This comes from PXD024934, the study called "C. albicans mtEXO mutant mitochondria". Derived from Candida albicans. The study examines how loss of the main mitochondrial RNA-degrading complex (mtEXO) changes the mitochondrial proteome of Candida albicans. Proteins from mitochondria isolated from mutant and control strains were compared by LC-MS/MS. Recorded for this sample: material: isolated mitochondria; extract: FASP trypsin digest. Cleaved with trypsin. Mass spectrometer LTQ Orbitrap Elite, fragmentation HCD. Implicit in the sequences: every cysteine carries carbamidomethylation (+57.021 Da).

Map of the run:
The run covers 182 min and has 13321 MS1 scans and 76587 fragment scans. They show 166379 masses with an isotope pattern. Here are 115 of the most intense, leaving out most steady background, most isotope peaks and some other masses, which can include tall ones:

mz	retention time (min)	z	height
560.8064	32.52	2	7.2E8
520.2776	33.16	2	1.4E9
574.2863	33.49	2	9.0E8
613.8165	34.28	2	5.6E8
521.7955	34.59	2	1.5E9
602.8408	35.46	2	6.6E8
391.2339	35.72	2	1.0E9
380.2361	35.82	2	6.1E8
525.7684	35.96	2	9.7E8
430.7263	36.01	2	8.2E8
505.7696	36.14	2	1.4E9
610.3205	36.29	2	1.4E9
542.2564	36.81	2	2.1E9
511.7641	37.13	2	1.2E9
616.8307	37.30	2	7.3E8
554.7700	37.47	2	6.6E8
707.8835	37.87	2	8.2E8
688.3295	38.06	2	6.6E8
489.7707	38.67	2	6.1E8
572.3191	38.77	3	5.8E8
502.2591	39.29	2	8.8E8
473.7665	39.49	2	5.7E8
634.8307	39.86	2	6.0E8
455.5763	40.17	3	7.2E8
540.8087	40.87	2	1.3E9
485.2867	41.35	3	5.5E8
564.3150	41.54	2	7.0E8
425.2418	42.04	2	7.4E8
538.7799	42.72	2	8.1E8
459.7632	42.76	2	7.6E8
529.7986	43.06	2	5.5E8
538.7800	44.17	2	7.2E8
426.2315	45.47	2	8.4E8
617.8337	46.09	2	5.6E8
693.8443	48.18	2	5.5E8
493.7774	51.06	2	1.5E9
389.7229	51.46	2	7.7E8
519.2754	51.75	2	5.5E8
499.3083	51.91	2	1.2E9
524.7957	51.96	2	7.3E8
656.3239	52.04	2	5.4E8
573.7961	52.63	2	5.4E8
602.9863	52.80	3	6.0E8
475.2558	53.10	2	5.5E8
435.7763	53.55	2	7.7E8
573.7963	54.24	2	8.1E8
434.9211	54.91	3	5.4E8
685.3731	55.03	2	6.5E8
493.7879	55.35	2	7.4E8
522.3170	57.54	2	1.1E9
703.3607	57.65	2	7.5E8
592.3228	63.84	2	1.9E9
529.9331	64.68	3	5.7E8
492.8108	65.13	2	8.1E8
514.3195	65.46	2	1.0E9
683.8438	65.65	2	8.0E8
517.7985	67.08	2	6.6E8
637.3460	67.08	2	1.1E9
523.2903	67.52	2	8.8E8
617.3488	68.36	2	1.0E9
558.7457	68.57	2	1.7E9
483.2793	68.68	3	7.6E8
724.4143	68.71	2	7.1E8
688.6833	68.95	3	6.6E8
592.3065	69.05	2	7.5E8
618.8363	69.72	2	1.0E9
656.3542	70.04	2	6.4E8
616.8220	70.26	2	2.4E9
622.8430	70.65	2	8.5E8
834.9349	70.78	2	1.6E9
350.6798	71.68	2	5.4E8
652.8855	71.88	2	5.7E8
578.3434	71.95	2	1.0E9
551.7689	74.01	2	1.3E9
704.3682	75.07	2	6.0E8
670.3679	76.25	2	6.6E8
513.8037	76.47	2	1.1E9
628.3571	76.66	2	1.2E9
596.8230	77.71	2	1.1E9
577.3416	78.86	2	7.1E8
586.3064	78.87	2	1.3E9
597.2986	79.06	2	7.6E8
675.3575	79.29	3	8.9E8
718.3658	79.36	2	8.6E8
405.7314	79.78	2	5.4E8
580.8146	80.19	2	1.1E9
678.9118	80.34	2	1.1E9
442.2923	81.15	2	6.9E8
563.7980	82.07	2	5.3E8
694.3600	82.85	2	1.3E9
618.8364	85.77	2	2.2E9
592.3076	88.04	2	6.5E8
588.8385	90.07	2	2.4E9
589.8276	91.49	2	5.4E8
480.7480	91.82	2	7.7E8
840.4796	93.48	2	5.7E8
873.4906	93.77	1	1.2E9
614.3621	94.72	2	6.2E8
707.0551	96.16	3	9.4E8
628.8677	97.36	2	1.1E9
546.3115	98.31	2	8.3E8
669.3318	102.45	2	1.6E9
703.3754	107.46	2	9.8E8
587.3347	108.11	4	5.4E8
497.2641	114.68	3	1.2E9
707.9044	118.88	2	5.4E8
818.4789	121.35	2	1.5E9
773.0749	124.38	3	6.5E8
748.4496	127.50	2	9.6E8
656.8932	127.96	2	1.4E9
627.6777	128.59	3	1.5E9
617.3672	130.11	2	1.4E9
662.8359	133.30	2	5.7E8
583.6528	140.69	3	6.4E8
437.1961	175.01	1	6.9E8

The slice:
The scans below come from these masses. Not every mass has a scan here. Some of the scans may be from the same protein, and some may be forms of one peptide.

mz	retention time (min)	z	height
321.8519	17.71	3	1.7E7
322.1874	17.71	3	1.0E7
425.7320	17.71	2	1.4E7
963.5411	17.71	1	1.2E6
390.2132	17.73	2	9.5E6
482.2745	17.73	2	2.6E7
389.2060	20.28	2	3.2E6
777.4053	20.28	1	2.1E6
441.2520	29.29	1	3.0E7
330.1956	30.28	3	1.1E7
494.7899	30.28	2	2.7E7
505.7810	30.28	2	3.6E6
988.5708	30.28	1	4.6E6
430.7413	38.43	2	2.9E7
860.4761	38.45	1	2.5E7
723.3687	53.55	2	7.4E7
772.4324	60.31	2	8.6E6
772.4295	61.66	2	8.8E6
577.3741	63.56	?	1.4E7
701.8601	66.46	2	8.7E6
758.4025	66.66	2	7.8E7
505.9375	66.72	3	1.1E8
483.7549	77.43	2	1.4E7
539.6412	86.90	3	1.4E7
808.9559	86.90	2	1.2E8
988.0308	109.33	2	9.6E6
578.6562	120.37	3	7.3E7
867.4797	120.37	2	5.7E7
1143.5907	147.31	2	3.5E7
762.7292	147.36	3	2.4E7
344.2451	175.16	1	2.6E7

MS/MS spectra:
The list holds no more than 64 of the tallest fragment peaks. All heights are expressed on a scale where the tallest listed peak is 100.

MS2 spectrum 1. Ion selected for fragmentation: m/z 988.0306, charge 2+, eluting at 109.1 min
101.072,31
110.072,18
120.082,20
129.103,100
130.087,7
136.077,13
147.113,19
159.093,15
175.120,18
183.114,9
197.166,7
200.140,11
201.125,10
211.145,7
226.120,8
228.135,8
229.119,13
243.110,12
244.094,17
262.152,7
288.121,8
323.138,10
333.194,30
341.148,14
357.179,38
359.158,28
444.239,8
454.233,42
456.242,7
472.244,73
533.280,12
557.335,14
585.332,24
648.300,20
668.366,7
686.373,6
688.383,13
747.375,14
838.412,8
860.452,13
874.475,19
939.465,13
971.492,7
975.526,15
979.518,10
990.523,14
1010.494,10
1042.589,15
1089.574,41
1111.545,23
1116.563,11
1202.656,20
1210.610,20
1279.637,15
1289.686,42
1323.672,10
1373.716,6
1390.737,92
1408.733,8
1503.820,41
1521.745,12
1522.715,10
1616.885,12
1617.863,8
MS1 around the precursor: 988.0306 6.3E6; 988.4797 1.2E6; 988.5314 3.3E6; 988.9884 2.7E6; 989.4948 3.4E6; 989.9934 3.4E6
Proposed peptide: DDKLITSINTSVNQLASR (prob. 99%)
From: MICOS complex subunit MIC60 (MIC60, Q5A044)
Fragment ions:
immonium Q: 101.072
y1: 175.120
internal-SI-H2O: 183.114
internal-IN-CO: 200.140
internal-SI: 201.125
internal-IN: 228.135
internal-NQ: 243.110
y2: 262.152
y3: 333.194
b3-H2O: 341.148
b3: 359.158
b4-H2O: 454.233
b4: 472.244
a5: 557.335
b5: 585.332
b6-H2O: 668.366
b6: 686.373
y6: 688.383
y8: 874.475
y9: 975.526
precursor-NH3²⁺: 979.518
y10: 1089.574
y11: 1202.656
y12: 1289.686
y13-NH3: 1373.716
y13: 1390.737
y14: 1503.820
Likely also present: IDQVNQYQQIVDAEWK [z=2] - y1 147.113, b2 229.119, b3 357.179, y5 648.300, y6 747.375, y7 860.452, y10 1279.637, y12 1521.745

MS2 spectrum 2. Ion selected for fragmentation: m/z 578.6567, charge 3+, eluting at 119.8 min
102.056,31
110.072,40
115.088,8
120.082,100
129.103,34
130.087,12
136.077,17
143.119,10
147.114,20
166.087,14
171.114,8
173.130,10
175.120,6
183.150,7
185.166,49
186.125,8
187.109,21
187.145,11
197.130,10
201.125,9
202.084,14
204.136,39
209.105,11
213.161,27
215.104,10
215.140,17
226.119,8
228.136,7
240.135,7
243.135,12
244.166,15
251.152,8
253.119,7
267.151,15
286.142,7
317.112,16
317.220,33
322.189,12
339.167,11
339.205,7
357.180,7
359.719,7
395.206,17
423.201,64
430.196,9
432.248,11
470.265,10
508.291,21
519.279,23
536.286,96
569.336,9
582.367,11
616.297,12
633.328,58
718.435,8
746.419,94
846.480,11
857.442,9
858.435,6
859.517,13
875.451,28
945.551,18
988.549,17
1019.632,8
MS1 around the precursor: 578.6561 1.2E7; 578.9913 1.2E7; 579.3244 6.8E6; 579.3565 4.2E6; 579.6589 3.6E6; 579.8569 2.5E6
Proposed peptide: DVAHLPLIELNSDLGK (prob. 99%)
From: MICOS complex subunit MIC60 (MIC60, Q5A044)
Fragment ions:
immonium E: 102.056
immonium H: 110.072
y1-H2O: 129.103
y1-NH3: 130.087
internal-VA-CO: 143.119
y1: 147.114
internal-VA: 171.114
y2-H2O: 186.125
a2: 187.109
internal-NS: 202.084
y2: 204.136
internal-AH: 209.105
b2: 215.104
internal-IE-CO: 215.140
internal-LN: 228.136
internal-IE: 243.135
internal-HL: 251.152
b3: 286.142
internal-NSD: 317.112
y3: 317.220
internal-AHL: 322.189
internal-ELN-H2O: 339.167
internal-ELN: 357.180
a4: 395.206
b4: 423.201
internal-LNSD: 430.196
y4: 432.248
internal-IELN: 470.265
a5: 508.291
y5: 519.279
b5: 536.286
y6-NH3: 616.297
b7: 746.419
y8-H2O: 857.442
y8: 875.451
b9: 988.549

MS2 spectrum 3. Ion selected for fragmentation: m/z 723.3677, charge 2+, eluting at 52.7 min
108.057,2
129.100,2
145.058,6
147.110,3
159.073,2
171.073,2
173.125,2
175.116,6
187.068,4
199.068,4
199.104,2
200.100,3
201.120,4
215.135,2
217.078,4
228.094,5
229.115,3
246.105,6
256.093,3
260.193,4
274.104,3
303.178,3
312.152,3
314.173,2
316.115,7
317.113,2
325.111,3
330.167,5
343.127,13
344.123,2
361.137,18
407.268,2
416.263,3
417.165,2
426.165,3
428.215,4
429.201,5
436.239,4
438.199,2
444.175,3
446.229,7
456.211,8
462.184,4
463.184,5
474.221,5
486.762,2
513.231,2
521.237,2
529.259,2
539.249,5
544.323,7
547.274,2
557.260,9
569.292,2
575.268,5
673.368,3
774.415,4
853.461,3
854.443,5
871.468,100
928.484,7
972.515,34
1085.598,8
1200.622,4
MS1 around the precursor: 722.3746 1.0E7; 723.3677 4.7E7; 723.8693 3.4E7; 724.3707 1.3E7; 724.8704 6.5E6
Proposed peptide: SGTDLTPTEQLQR (prob. 99%)
From: MICOS complex subunit MIC60 (MIC60, Q5A044)
Fragment ions:
internal-GTD-H2O: 256.093
internal-GTD: 274.104
y2: 303.178
internal-TDL: 330.167
b4-H2O: 343.127
b4: 361.137
y3: 416.263
internal-TPTE: 429.201
y7²⁺: 436.239
a5: 446.229
b5-H2O: 456.211
b5: 474.221
y8²⁺: 486.762
y4: 544.323
a6: 547.274
b6-H2O: 557.260
internal-PTEQL: 569.292
b6: 575.268
y5: 673.368
y6: 774.415
y7-H2O: 853.461
y7-NH3: 854.443
y7: 871.468
y8: 972.515
y9: 1085.598
y10: 1200.622

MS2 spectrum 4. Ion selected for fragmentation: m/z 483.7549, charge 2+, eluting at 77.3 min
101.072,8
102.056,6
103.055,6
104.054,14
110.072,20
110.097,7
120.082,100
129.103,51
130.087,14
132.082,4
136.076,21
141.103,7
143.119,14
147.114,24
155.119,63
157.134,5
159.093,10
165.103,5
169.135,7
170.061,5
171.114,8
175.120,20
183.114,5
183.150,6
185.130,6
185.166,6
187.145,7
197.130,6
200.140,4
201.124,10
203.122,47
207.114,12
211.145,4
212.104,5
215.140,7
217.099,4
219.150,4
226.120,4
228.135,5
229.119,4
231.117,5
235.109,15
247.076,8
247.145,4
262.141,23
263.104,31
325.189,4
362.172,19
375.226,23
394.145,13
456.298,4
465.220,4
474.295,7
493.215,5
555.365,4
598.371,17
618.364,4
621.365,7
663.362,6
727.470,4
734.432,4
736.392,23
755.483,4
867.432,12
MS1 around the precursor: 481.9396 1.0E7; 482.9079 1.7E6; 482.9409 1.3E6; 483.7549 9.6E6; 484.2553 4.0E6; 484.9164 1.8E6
Proposed peptide: VMDFVIDK (prob. 99%)
From: MICOS complex subunit MIC60 (MIC60, Q5A044)
Fragment ions:
immonium M: 104.054
immonium F: 120.082
y1-H2O: 129.103
y1-NH3: 130.087
y1: 147.114
a2: 203.122
b2: 231.117
y2: 262.141
internal-DFV: 362.172
y3: 375.226
internal-MDF: 394.145
a4: 465.220
y4: 474.295
b4: 493.215
y5: 621.365
y6: 736.392
y7: 867.432

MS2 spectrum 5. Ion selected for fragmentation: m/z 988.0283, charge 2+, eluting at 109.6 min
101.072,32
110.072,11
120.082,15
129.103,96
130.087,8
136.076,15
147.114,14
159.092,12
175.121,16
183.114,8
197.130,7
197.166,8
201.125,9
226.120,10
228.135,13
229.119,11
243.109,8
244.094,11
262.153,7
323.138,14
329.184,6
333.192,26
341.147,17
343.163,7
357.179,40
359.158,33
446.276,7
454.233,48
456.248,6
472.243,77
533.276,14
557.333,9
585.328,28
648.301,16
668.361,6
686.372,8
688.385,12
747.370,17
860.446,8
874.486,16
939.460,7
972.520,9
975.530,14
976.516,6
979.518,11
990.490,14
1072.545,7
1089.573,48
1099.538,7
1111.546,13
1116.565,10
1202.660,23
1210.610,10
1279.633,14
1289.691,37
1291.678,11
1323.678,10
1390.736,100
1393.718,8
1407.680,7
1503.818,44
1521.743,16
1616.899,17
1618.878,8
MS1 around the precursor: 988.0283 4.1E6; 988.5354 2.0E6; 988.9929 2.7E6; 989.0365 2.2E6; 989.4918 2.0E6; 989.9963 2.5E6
The same precursor as scan 1. The peaks in common include scan 1's y6, y8, y9, y10, y11, y12, y13 and y14.
Proposed peptide: DDKLITSINTSVNQLASR (prob. 99%)
From: MICOS complex subunit MIC60 (MIC60, Q5A044)
Fragment ions:
immonium Q: 101.072
y1: 175.121
internal-SI-H2O: 183.114
internal-SI: 201.125
internal-IN: 228.135
internal-NQ: 243.109
y2: 262.153
internal-INT: 329.184
y3: 333.192
b3-H2O: 341.147
b3: 359.158
y4: 446.276
b4-H2O: 454.233
b4: 472.243
a5: 557.333
b5: 585.328
b6-H2O: 668.361
b6: 686.372
y6: 688.385
y8: 874.486
y9: 975.530
precursor-NH3²⁺: 979.518
y10-NH3: 1072.545
y10: 1089.573
y11: 1202.660
y12: 1289.691
y13: 1390.736
y14: 1503.818
y15: 1616.899
Likely also present: IDQVNQYQQIVDAEWK [z=2] - y1 147.114, b2 229.119, b3 357.179, b4 456.248, y4 533.276, y5 648.301, y6 747.370, y10 1279.633, y12 1521.743

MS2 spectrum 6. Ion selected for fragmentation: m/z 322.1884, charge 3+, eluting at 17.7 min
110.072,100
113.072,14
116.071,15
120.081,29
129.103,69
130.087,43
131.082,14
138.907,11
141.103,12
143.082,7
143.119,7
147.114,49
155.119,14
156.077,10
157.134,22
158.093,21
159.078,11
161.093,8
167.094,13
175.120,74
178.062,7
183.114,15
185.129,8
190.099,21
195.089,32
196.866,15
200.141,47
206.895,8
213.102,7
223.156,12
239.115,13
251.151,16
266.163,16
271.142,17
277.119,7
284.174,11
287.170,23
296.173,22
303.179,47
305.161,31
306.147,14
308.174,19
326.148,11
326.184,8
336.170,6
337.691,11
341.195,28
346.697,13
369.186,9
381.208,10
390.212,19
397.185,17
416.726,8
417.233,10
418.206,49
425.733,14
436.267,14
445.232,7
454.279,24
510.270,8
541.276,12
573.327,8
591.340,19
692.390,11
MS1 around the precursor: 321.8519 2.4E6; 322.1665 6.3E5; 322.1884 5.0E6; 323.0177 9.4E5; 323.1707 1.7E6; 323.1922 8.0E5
Proposed peptide: IASTHIGHK selected as M+1 (prob. 99%)
From: MICOS complex subunit MIC60 (MIC60, Q5A044)
Fragment ions:
immonium H: 110.072
y1-H2O: 129.103
y1-NH3: 130.087
y1: 147.114
a2: 157.134
b2: 185.129
y2-H2O: 266.163
y2: 284.174
y5²⁺: 296.173
b6-H2O²⁺: 303.179
internal-HIG: 308.174
internal-STH: 326.148
y6-H2O²⁺: 337.691
y3: 341.195
y6²⁺: 346.697
y7-H2O²⁺: 381.208
y7²⁺: 390.212
internal-ASTH: 397.185
y8-H2O²⁺: 416.726
y8²⁺: 425.733
y4-H2O: 436.267
internal-HIGH: 445.232
y4: 454.279
b5: 510.270
y5: 591.340
y6: 692.390

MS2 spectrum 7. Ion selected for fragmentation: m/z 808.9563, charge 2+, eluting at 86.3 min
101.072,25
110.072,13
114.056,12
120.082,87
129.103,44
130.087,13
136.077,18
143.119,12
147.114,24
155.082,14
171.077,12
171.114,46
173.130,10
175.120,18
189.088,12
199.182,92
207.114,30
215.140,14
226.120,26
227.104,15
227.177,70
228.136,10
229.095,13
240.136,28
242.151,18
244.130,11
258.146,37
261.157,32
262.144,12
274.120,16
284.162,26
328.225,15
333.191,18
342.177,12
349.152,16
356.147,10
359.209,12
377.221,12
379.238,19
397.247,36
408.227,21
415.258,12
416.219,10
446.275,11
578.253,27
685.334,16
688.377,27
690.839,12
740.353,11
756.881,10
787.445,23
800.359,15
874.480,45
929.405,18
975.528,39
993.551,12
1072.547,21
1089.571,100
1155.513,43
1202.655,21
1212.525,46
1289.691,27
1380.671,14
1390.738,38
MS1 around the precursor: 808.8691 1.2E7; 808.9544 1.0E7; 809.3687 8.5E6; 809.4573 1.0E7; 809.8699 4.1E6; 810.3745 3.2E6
Compared with scan 5, this peptide measures about 358.14 Da lighter. Recurring here: scan 5's y4, y6, y8, y9, y10, y11, y12 and y13. Moved by the same mass: scan 5's b5 to 227.177 (b2 here), b6 to 328.225 (b3 here).
Proposed peptide: LITSINTSVNQLASR (prob. 99%)
From: MICOS complex subunit MIC60 (MIC60, Q5A044)
Fragment ions:
immonium Q: 101.072
y1: 175.120
a2: 199.182
b2: 227.177
b3: 328.225
y3: 333.191
internal-VNQ: 342.177
b4-H2O: 397.247
b4: 415.258
internal-TSIN: 416.219
y4: 446.275
y6: 688.377
y7: 787.445
y8: 874.480
y9: 975.528
y10-NH3: 1072.547
y10: 1089.571
y11: 1202.655
y12: 1289.691
y13: 1390.738
Likely also present: IGSFGPEEDNYFNK [z=2] - y1 147.114, b2 171.114, b3 258.146, y2 261.157, y3 408.227, y5 685.334, y6 800.359, y7 929.405, y10 1212.525

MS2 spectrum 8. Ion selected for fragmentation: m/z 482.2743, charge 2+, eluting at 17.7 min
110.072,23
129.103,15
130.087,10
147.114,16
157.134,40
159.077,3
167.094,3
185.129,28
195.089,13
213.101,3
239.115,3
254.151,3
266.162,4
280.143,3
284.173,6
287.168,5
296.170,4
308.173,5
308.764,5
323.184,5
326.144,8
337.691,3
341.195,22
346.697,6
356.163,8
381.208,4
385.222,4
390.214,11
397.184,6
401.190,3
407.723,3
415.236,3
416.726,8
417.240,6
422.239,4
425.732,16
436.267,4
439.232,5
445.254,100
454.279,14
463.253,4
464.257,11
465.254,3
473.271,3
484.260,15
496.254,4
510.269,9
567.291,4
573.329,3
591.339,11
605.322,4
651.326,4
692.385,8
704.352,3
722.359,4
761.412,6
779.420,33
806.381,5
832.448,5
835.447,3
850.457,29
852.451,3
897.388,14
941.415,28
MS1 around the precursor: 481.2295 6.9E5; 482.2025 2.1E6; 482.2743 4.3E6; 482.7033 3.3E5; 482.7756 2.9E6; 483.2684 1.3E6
Proposed peptide: IASTHIGHK (prob. 99%)
From: MICOS complex subunit MIC60 (MIC60, Q5A044)
Fragment ions:
immonium H: 110.072
y1-H2O: 129.103
y1-NH3: 130.087
y1: 147.114
a2: 157.134
internal-AS: 159.077
internal-GH-CO: 167.094
b2: 185.129
internal-GH: 195.089
internal-TH: 239.115
b3-H2O: 254.151
y2-H2O: 266.162
y2: 284.173
y5²⁺: 296.170
internal-HIG: 308.173
y3-H2O: 323.184
y6-H2O²⁺: 337.691
y3: 341.195
y6²⁺: 346.697
y7-H2O²⁺: 381.208
y7²⁺: 390.214
internal-ASTH: 397.184
y8-H2O²⁺: 416.726
y8²⁺: 425.732
y4-H2O: 436.267
internal-STHI: 439.232
y4: 454.279
precursor-H2O²⁺: 473.271
b5: 510.269
y5: 591.339
y6: 692.385
y7-H2O: 761.412
y7: 779.420
y8-H2O: 832.448
y8: 850.457

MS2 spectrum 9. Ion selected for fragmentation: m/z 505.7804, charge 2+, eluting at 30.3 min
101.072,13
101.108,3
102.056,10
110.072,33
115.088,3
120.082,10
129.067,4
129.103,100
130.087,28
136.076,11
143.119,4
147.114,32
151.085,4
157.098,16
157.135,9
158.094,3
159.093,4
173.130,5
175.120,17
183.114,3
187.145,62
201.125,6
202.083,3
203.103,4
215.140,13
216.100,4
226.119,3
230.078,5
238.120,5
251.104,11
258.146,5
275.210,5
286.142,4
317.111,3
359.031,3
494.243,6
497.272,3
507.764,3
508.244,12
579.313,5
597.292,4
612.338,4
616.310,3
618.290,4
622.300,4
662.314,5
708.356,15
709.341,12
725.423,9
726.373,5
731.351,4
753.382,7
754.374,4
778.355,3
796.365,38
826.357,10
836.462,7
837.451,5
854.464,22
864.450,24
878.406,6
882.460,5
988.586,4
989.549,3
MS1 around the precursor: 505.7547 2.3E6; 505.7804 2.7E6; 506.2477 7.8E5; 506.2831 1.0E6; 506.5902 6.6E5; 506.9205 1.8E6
Proposed peptide: GVEIESVKK and a sodium ion in place of a proton (+21.982 Da), position not fixed by the fragments (prob. 90%)
From: MICOS complex subunit MIC60 (MIC60, Q5A044)
Fragment ions:
immonium K: 101.108
immonium E: 102.056
a2: 129.103
y1-NH3: 130.087
y1: 147.114
b2: 157.098
a3: 258.146
y2: 275.210
b3: 286.142
precursor-NH3²⁺: 497.272
y5: 612.338
y6: 725.423
y7-H2O: 836.462
y7: 854.464
b8: 864.450

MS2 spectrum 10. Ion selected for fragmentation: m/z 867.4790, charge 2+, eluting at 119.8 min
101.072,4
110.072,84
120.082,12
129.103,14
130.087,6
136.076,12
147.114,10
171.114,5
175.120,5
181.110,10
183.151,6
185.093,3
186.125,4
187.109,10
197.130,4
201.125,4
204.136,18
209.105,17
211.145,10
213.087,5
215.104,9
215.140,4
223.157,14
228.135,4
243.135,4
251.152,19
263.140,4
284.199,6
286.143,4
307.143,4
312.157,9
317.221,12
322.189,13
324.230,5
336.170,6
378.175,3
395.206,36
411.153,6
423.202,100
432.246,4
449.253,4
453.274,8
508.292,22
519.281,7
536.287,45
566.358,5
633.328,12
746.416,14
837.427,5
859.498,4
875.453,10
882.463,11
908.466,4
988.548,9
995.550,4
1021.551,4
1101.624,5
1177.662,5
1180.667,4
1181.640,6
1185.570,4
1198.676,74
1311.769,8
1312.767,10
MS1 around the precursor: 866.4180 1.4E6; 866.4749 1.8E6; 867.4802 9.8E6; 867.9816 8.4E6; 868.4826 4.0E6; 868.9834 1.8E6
The same neutral mass as scan 2, at another charge and at about the same time. The peaks in common include that scan's b5, b9, y1, y2, y3, y4, y5 and y8.
Proposed peptide: DVAHLPLIELNSDLGK (prob. 99%)
From: MICOS complex subunit MIC60 (MIC60, Q5A044)
Fragment ions:
immonium H: 110.072
y1-H2O: 129.103
y1-NH3: 130.087
y1: 147.114
internal-VA: 171.114
internal-AH-CO: 181.110
internal-LP-CO: 183.151
y2-H2O: 186.125
a2: 187.109
y2: 204.136
internal-AH: 209.105
internal-LP: 211.145
b2: 215.104
internal-IE-CO: 215.140
internal-HL-CO: 223.157
internal-LN: 228.135
internal-IE: 243.135
internal-HL: 251.152
b3: 286.143
y3: 317.221
internal-AHL: 322.189
internal-LPL: 324.230
a4: 395.206
b4: 423.202
y4: 432.246
internal-PLIE: 453.274
a5: 508.292
y5: 519.281
b5: 536.287
internal-PLIEL: 566.358
y8: 875.453
b9: 988.548
y11-H2O: 1180.667
y11-NH3: 1181.640
y11: 1198.676
y12: 1311.769
y12 M+1: 1312.767

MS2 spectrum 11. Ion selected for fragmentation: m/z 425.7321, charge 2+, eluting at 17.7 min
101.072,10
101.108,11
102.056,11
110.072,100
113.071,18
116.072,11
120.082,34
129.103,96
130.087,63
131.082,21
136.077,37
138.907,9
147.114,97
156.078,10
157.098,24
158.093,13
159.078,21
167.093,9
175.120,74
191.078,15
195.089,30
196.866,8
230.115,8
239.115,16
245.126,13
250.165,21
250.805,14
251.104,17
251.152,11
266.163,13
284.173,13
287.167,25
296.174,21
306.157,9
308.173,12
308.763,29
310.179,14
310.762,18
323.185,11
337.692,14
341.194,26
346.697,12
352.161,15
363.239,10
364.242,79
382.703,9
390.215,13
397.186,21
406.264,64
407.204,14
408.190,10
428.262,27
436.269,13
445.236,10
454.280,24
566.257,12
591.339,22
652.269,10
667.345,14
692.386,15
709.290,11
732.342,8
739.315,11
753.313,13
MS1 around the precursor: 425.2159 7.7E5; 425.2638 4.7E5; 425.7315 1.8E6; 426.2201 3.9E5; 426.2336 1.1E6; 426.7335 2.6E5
Compared with scan 8, this peptide measures about 113.08 Da lighter. The two peak together, so the shorter may have broken off the longer in the ion source. Shared peaks include that scan's y2, y3, y4, y5, y5²⁺, y6, y6²⁺ and y7²⁺. Moved by the same mass: scan 8's b5 to 397.186 (b4 here).
Proposed peptide: ASTHIGHK (prob. 99%)
From: MICOS complex subunit MIC60 (MIC60, Q5A044)
Fragment ions:
immonium K: 101.108
immonium H: 110.072
y1-H2O: 129.103
y1-NH3: 130.087
a2: 131.082
y1: 147.114
b2: 159.078
y2-H2O: 266.163
y2: 284.173
y5²⁺: 296.174
internal-HIG: 308.173
y3-H2O: 323.185
y6-H2O²⁺: 337.692
y3: 341.194
y6²⁺: 346.697
y7²⁺: 390.215
b4: 397.186
y4-H2O: 436.269
internal-HIGH: 445.236
y4: 454.280
y5: 591.339
y6: 692.386

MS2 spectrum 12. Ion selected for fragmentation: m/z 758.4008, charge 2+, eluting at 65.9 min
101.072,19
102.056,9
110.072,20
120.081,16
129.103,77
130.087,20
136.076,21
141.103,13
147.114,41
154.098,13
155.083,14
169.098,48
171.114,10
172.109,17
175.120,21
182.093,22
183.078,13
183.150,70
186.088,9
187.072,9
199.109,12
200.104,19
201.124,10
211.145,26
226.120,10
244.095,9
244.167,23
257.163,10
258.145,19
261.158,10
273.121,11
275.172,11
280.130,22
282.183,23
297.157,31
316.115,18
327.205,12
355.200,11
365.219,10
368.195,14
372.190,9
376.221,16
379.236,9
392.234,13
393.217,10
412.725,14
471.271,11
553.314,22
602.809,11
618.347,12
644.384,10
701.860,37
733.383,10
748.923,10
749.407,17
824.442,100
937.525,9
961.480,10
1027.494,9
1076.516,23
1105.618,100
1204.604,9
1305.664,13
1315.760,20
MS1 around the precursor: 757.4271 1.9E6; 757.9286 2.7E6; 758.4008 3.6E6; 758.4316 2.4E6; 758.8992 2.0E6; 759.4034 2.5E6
Proposed peptide: LPTKDDIDELTQK (prob. 99%)
From: MICOS complex subunit MIC60 (MIC60, Q5A044)
Fragment ions:
immonium Q: 101.072
immonium E: 102.056
y1-H2O: 129.103
y1-NH3: 130.087
y1: 147.114
a2: 183.150
b2: 211.145
y2-H2O: 257.163
y2-NH3: 258.145
y2: 275.172
internal-PTK: 327.205
y3: 376.221
y10²⁺: 602.809
y5: 618.347
y12²⁺: 701.860
y6: 733.383
precursor-H2O²⁺: 749.407
y8: 961.480
b9: 1027.494
y9: 1076.516
y10: 1204.604
y11: 1305.664

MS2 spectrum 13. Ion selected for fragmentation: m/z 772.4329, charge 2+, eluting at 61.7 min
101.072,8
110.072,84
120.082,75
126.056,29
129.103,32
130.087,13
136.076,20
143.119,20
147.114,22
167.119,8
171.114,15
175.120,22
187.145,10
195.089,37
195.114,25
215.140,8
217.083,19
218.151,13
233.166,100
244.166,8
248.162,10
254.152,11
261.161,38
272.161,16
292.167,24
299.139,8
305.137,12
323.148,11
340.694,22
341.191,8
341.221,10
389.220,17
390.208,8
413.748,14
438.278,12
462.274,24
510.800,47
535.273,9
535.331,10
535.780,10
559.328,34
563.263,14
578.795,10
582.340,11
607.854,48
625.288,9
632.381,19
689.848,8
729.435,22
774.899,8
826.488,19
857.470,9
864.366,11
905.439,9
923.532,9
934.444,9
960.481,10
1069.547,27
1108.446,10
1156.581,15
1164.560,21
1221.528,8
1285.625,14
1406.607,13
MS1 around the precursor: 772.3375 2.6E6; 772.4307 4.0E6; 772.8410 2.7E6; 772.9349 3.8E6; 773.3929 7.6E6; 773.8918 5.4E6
Proposed peptide: SEIPPPPPPPPPPPK (prob. 99%)
From: MICOS complex subunit MIC60 (MIC60, Q5A044)
Fragment ions:
y1-H2O: 129.103
y1-NH3: 130.087
y1: 147.114
b2: 217.083
y2: 244.166
internal-PPP: 292.167
y3: 341.221
internal-PPPP: 389.220
y8²⁺: 413.748
y4: 438.278
y9²⁺: 462.274
y10²⁺: 510.800
y5: 535.331
y11²⁺: 559.328
y12²⁺: 607.854
y6: 632.381
y7: 729.435
y8: 826.488
y9: 923.532

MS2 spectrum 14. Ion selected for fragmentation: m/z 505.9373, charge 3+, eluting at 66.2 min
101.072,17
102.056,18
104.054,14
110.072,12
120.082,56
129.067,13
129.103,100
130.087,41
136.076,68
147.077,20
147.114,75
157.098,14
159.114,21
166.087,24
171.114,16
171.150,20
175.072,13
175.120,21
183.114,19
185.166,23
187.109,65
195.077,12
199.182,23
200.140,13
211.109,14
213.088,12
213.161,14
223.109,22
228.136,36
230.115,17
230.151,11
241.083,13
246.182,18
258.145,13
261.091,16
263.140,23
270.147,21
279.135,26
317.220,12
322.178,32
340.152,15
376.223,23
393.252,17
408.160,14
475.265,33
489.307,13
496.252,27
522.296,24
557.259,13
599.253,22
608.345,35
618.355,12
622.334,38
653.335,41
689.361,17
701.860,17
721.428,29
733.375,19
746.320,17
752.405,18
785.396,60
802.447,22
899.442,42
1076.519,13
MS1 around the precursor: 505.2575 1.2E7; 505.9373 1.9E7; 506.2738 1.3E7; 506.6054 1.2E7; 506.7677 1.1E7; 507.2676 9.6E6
The same neutral mass as scan 12, in a different charge state and at about the same time. Recurring here: that scan's y1, y3, y5, y6, y9 and y12²⁺.
Proposed peptide: LPTKDDIDELTQK (prob. 99%)
From: MICOS complex subunit MIC60 (MIC60, Q5A044)
Fragment ions:
immonium Q: 101.072
immonium E: 102.056
y1-H2O: 129.103
y1-NH3: 130.087
y1: 147.114
y2-NH3: 258.145
y3: 376.223
y4: 489.307
y5: 618.355
y11²⁺: 653.335
y12²⁺: 701.860
y6: 733.375
y9: 1076.519

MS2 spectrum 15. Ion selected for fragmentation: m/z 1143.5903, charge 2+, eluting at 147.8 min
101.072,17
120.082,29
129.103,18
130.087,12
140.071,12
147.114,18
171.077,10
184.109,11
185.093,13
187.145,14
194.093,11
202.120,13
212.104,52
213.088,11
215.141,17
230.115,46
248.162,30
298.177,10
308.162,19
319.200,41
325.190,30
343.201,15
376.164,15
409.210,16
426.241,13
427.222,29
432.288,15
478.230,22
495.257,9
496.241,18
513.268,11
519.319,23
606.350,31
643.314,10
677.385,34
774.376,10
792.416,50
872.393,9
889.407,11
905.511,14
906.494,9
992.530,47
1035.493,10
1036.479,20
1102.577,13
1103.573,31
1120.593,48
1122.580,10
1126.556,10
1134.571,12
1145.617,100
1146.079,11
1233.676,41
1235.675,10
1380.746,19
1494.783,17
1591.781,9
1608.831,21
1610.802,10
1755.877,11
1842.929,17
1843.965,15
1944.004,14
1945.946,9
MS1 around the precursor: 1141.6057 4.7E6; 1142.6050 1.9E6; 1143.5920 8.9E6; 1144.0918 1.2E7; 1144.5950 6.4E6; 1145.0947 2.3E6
Proposed peptide: QTITSFNNFIQSIDASSLATK (prob. 99%)
From: MICOS complex subunit MIC60 (MIC60, Q5A044)
Fragment ions:
a1: 101.072
immonium F: 120.082
y1-H2O: 129.103
y1-NH3: 130.087
y1: 147.114
internal-TI-CO: 187.145
a2: 202.120
b2-H2O: 212.104
b2-NH3: 213.088
internal-TI: 215.141
b2: 230.115
y2: 248.162
y3: 319.200
b3-H2O: 325.190
b3: 343.201
internal-FNN: 376.164
b4-H2O: 426.241
b4-NH3: 427.222
y4: 432.288
b5-H2O: 513.268
y5: 519.319
y6: 606.350
y7: 677.385
b7-H2O: 774.376
y8: 792.416
b8-NH3: 889.407
y9: 905.511
y10: 992.530
b9-H2O: 1035.493
b9-NH3: 1036.479
y11-H2O: 1102.577
y11-NH3: 1103.573
y11: 1120.593
y12: 1233.676
y13: 1380.746
b13: 1494.783
b14-H2O: 1591.781
y15: 1608.831
y17: 1842.929
y18: 1944.004

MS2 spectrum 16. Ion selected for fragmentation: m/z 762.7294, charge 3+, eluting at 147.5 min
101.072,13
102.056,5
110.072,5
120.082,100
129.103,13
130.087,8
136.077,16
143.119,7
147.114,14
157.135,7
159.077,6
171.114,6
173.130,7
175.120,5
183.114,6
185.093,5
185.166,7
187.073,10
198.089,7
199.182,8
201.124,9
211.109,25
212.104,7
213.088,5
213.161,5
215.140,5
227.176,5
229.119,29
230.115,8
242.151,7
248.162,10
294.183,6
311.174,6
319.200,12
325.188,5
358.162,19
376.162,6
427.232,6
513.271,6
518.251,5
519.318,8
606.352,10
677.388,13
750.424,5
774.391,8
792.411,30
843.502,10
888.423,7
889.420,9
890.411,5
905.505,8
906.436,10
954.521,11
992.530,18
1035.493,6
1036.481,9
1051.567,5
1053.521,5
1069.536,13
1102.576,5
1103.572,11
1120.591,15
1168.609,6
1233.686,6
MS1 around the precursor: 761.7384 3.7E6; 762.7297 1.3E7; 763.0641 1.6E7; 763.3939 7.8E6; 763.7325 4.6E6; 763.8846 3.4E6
The same neutral mass as scan 15, at another charge and at about the same time. Recurring here: that scan's y5, y6, y7, y8, y9, y10, y11 and y12.
Proposed peptide: QTITSFNNFIQSIDASSLATK (prob. 99%)
From: MICOS complex subunit MIC60 (MIC60, Q5A044)
Fragment ions:
a1: 101.072
immonium F: 120.082
y1-H2O: 129.103
y1-NH3: 130.087
y1: 147.114
internal-AS: 159.077
internal-SI-CO: 173.130
internal-SI-H2O: 183.114
internal-DA: 187.073
internal-SI: 201.124
b2-H2O: 212.104
b2-NH3: 213.088
internal-TI: 215.140
internal-ID: 229.119
b2: 230.115
internal-IQ: 242.151
y2: 248.162
y3: 319.200
b3-H2O: 325.188
internal-FNN: 376.162
b5-H2O: 513.271
y5: 519.318
y6: 606.352
y7: 677.388
b7-H2O: 774.391
y8: 792.411
b8-H2O: 888.423
y9: 905.505
b8: 906.436
y10: 992.530
b9-H2O: 1035.493
b9-NH3: 1036.481
y11-H2O: 1102.576
y11-NH3: 1103.572
y11: 1120.591
y12: 1233.686

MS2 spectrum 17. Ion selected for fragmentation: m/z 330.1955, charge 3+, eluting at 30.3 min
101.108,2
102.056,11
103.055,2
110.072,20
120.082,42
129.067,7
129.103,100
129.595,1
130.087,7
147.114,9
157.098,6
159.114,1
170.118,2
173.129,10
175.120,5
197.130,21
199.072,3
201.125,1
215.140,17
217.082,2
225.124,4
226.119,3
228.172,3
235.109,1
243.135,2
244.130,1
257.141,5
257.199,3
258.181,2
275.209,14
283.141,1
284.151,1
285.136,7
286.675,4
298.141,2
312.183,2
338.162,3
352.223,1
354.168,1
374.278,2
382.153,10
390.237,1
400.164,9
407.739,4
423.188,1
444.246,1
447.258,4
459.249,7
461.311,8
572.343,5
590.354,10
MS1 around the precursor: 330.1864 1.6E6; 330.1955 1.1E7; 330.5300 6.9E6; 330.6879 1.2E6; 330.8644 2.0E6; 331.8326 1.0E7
Against scan 9, this peptide measures about 21.98 Da lighter. The peaks in common include scan 9's b2, y1 and y2. Moved by the same mass: scan 9's y5 to 590.354.
Proposed peptide: GVEIESVKK (prob. 99%)
From: MICOS complex subunit MIC60 (MIC60, Q5A044)
Fragment ions:
immonium K: 101.108
immonium E: 102.056
a2: 129.103
y2-NH3²⁺: 129.595
y1-NH3: 130.087
y1: 147.114
b2: 157.098
internal-ES-H2O: 199.072
internal-EI-CO: 215.140
internal-ES: 217.082
internal-EI-H2O: 225.124
internal-VK: 228.172
internal-EI: 243.135
y2-H2O: 257.199
y2-NH3: 258.181
y2: 275.209
y5-H2O²⁺: 286.675
y6²⁺: 352.223
y3: 374.278
y7-H2O²⁺: 407.739
internal-ESVK: 444.246
y4: 461.311
y5-H2O: 572.343
y5: 590.354

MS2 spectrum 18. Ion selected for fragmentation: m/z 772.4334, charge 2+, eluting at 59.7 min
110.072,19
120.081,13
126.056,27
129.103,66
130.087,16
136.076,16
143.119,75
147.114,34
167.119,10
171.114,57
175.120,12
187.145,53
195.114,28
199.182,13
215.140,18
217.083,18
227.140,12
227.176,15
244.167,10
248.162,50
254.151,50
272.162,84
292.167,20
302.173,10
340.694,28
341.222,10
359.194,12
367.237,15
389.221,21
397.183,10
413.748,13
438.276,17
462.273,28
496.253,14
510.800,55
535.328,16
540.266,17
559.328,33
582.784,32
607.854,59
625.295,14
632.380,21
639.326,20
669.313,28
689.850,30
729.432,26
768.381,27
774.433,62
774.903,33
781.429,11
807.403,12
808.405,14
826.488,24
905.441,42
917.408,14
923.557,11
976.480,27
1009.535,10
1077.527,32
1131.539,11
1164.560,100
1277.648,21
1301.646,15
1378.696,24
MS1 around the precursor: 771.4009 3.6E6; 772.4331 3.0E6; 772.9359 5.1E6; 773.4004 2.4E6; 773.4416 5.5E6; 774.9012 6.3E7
The same precursor as scan 13, but 2 min earlier. The peaks in common include scan 13's y6, y7, y8, y8²⁺, y9²⁺, y10²⁺, y11²⁺ and y12²⁺.
Proposed peptide: SEIPPPPPPPPPPPK (prob. 99%)
From: MICOS complex subunit MIC60 (MIC60, Q5A044)
Fragment ions:
y1-H2O: 129.103
y1-NH3: 130.087
y1: 147.114
b2: 217.083
y2-NH3: 227.140
y2: 244.167
internal-PPP: 292.167
a3: 302.173
y3: 341.222
internal-PPPP: 389.221
y8²⁺: 413.748
y4: 438.276
y9²⁺: 462.273
y10²⁺: 510.800
y5: 535.328
y11²⁺: 559.328
y12²⁺: 607.854
y6: 632.380
y7: 729.432
y8: 826.488
b10: 1009.535

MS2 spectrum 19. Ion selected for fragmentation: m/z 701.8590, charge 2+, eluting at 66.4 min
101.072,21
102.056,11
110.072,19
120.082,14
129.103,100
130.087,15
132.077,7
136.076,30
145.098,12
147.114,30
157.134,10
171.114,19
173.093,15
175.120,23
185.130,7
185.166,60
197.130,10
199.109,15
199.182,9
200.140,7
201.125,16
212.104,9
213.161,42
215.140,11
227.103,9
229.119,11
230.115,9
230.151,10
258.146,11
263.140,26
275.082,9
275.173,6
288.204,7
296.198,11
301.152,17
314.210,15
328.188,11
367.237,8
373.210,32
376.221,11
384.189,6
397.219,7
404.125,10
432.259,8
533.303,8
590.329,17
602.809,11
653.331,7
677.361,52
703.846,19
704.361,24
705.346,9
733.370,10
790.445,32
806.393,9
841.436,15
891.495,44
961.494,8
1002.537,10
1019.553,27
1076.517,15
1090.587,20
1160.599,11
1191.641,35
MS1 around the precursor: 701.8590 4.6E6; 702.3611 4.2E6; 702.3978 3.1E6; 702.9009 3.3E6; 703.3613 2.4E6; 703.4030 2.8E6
Relative to scan 12, the neutral mass is about 113.08 Da lighter. Shared peaks include that scan's y1, y2, y3, y6, y8, y9 and y10²⁺.
Proposed peptide: PTKDDIDELTQK (prob. 90%)
From: MICOS complex subunit MIC60 (MIC60, Q5A044)
Fragment ions:
immonium Q: 101.072
immonium E: 102.056
y1-H2O: 129.103
y1-NH3: 130.087
y1: 147.114
a2: 171.114
b2: 199.109
y2-NH3: 258.146
y2: 275.173
y3: 376.221
y10²⁺: 602.809
y11²⁺: 653.331
y6: 733.370
y8: 961.494
y9: 1076.517

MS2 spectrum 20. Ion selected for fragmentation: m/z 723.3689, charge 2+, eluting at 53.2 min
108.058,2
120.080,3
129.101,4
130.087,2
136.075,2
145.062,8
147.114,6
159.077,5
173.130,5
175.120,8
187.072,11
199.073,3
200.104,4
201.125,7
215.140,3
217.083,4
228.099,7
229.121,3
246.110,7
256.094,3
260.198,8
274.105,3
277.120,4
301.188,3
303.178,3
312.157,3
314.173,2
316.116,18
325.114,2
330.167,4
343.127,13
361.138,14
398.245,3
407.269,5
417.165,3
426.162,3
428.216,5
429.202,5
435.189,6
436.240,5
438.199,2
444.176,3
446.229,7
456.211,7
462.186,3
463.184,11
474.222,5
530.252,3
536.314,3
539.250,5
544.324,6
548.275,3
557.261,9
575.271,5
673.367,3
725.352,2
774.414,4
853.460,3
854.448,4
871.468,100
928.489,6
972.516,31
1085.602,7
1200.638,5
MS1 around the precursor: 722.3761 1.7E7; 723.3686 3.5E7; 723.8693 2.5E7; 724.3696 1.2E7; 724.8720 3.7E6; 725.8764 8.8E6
The same precursor as scan 3. The peaks in common include that scan's y4, y5, y6, y7, y7²⁺, y8, y9 and y10.
Proposed peptide: SGTDLTPTEQLQR (prob. 99%)
From: MICOS complex subunit MIC60 (MIC60, Q5A044)
Fragment ions:
b2: 145.062
internal-GT: 159.077
y1: 175.120
internal-TD-H2O: 199.073
internal-DL-CO: 201.125
internal-LT: 215.140
internal-TD: 217.083
b3-H2O: 228.099
internal-DL: 229.121
b3: 246.110
internal-GTD-H2O: 256.094
internal-GTD: 274.105
y2: 303.178
internal-TDL-H2O: 312.157
internal-TDL: 330.167
b4-H2O: 343.127
b4: 361.138
internal-TPTE: 429.202
y7²⁺: 436.240
a5: 446.229
b5-H2O: 456.211
b5: 474.222
y4: 544.324
b6-H2O: 557.261
b6: 575.271
y5: 673.367
y6: 774.414
y7-H2O: 853.460
y7-NH3: 854.448
y7: 871.468
y8: 972.516
y9: 1085.602
y10: 1200.638

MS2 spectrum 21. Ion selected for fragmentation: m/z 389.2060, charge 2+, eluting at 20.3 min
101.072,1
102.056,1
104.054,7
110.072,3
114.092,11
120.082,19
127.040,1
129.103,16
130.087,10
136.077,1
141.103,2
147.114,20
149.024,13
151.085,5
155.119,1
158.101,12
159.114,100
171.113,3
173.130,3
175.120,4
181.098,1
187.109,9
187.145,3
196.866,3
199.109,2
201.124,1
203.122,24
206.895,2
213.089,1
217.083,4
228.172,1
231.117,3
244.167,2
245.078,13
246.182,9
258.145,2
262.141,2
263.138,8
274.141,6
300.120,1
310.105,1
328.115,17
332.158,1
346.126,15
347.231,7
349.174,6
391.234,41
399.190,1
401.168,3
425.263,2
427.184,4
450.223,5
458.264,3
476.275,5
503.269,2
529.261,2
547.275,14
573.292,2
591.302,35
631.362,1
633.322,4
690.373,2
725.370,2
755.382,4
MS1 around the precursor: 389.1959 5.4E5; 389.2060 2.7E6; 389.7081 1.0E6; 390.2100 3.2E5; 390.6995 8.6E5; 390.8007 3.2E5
Proposed peptide: SVDETVK (prob. 99%)
From: MICOS complex subunit MIC60 (MIC60, Q5A044)
Fragment ions:
immonium E: 102.056
y1-H2O: 129.103
y1-NH3: 130.087
y1: 147.114
a2: 159.114
internal-TV-CO: 173.130
b2: 187.109
internal-TV: 201.124
internal-DE-CO: 217.083
y2-H2O: 228.172
internal-DE: 245.078
y2: 246.182
a3: 274.141
internal-DET-H2O: 328.115
internal-DET: 346.126
y3: 347.231
y4-H2O: 458.264
y4: 476.275
y5-H2O: 573.292
y5: 591.302
y6: 690.373

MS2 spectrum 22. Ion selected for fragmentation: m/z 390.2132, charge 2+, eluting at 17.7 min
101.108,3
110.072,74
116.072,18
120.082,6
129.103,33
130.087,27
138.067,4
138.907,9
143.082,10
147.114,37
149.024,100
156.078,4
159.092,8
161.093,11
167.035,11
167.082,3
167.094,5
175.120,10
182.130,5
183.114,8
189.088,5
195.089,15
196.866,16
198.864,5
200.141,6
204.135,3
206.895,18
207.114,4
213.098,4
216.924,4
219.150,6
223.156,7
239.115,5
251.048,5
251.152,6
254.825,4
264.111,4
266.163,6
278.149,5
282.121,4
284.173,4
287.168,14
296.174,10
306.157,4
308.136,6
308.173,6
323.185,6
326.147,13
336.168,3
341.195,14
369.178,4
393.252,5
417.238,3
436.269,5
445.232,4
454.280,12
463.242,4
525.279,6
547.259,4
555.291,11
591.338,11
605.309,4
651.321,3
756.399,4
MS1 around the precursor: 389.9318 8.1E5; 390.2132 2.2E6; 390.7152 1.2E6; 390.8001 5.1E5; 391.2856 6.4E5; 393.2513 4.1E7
Relative to scan 11, this peptide measures about 71.04 Da lighter. The two peak together, so the shorter may have broken off the longer in the ion source. Recurring here: that scan's y1, y2, y3, y4, y5 and y5²⁺. Moved by the same mass: scan 11's b4 to 326.147 (b3 here).
Proposed peptide: STHIGHK (prob. 98%)
From: MICOS complex subunit MIC60 (MIC60, Q5A044)
Fragment ions:
immonium K: 101.108
immonium H: 110.072
y1-H2O: 129.103
y1-NH3: 130.087
y1: 147.114
a2: 161.093
b2: 189.088
y2-H2O: 266.163
y2: 284.173
y5²⁺: 296.174
b3-H2O: 308.136
internal-HIG: 308.173
y3-H2O: 323.185
b3: 326.147
y3: 341.195
y4-H2O: 436.269
internal-HIGH: 445.232
y4: 454.280
y5: 591.338

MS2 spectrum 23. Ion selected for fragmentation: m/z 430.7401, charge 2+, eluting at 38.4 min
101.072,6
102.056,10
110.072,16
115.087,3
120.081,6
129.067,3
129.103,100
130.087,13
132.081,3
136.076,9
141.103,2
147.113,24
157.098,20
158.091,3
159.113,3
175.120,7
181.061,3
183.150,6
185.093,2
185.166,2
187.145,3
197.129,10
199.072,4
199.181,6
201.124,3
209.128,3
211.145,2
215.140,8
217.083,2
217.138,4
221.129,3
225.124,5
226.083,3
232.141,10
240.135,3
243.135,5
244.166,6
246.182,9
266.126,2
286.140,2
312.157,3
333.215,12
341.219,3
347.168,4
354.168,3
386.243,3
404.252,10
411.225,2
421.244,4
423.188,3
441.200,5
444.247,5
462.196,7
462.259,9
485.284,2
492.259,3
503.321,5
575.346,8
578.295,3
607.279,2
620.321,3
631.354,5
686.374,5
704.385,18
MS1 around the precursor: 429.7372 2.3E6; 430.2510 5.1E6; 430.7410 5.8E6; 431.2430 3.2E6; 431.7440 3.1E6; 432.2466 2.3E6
Against scan 17, this peptide measures about 128.10 Da lighter. The peaks in common include scan 17's b2 and y1. Shifted by that mass: that scan's y3 to 246.182 (y2 here), y4 to 333.215 (y3 here), y5 to 462.259 (y4 here).
Proposed peptide: GVEIESVK (prob. 95%)
From: MICOS complex subunit MIC60 (MIC60, Q5A044)
Fragment ions:
immonium E: 102.056
a2: 129.103
y1-NH3: 130.087
y1: 147.113
b2: 157.098
internal-ES-H2O: 199.072
internal-EI-CO: 215.140
internal-ES: 217.083
internal-EI-H2O: 225.124
internal-EI: 243.135
y2: 246.182
b3: 286.140
y3: 333.215
y4-H2O: 444.247
y4: 462.259
y5: 575.346
y6-H2O: 686.374
y6: 704.385

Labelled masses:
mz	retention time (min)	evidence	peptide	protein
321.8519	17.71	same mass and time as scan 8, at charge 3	IASTHIGHK	MIC60
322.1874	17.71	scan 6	IASTHIGHK selected as M+1	MIC60
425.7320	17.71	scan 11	ASTHIGHK	MIC60
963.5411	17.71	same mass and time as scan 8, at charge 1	IASTHIGHK	MIC60
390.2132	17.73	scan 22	STHIGHK	MIC60
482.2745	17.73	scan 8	IASTHIGHK	MIC60
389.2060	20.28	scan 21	SVDETVK	MIC60
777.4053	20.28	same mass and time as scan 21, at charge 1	SVDETVK	MIC60
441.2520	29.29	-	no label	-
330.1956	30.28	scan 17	GVEIESVKK	MIC60
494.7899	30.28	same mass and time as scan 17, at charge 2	GVEIESVKK	MIC60
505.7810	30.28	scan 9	GVEIESVKK plus a sodium ion in place of a proton (+21.982 Da), site not determined	MIC60
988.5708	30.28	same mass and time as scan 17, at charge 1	GVEIESVKK	MIC60
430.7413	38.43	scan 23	GVEIESVK	MIC60
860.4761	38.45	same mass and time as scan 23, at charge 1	GVEIESVK	MIC60
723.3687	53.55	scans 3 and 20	SGTDLTPTEQLQR	MIC60
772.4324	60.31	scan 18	SEIPPPPPPPPPPPK	MIC60
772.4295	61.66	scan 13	SEIPPPPPPPPPPPK	MIC60
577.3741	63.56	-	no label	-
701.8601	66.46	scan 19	PTKDDIDELTQK	MIC60
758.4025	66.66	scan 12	LPTKDDIDELTQK	MIC60
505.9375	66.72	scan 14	LPTKDDIDELTQK	MIC60
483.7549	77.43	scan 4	VMDFVIDK	MIC60
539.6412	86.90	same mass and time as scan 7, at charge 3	LITSINTSVNQLASR	MIC60
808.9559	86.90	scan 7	LITSINTSVNQLASR	MIC60
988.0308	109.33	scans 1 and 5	DDKLITSINTSVNQLASR	MIC60
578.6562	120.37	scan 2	DVAHLPLIELNSDLGK	MIC60
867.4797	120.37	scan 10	DVAHLPLIELNSDLGK	MIC60
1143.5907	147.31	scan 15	QTITSFNNFIQSIDASSLATK	MIC60
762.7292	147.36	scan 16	QTITSFNNFIQSIDASSLATK	MIC60
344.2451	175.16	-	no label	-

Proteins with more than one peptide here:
- Scans 1, 2, 3, 4, 5, 6, 7, 8, 9, 10, 11, 12, 13, 14, 15, 16, 17, 18, 19, 20, 21, 22 and 23: 15 peptides of MICOS complex subunit MIC60 (MIC60, Q5A044). These scans cover residues 45-59, 93-100, 136-148 and 164-256 of its 567 residues.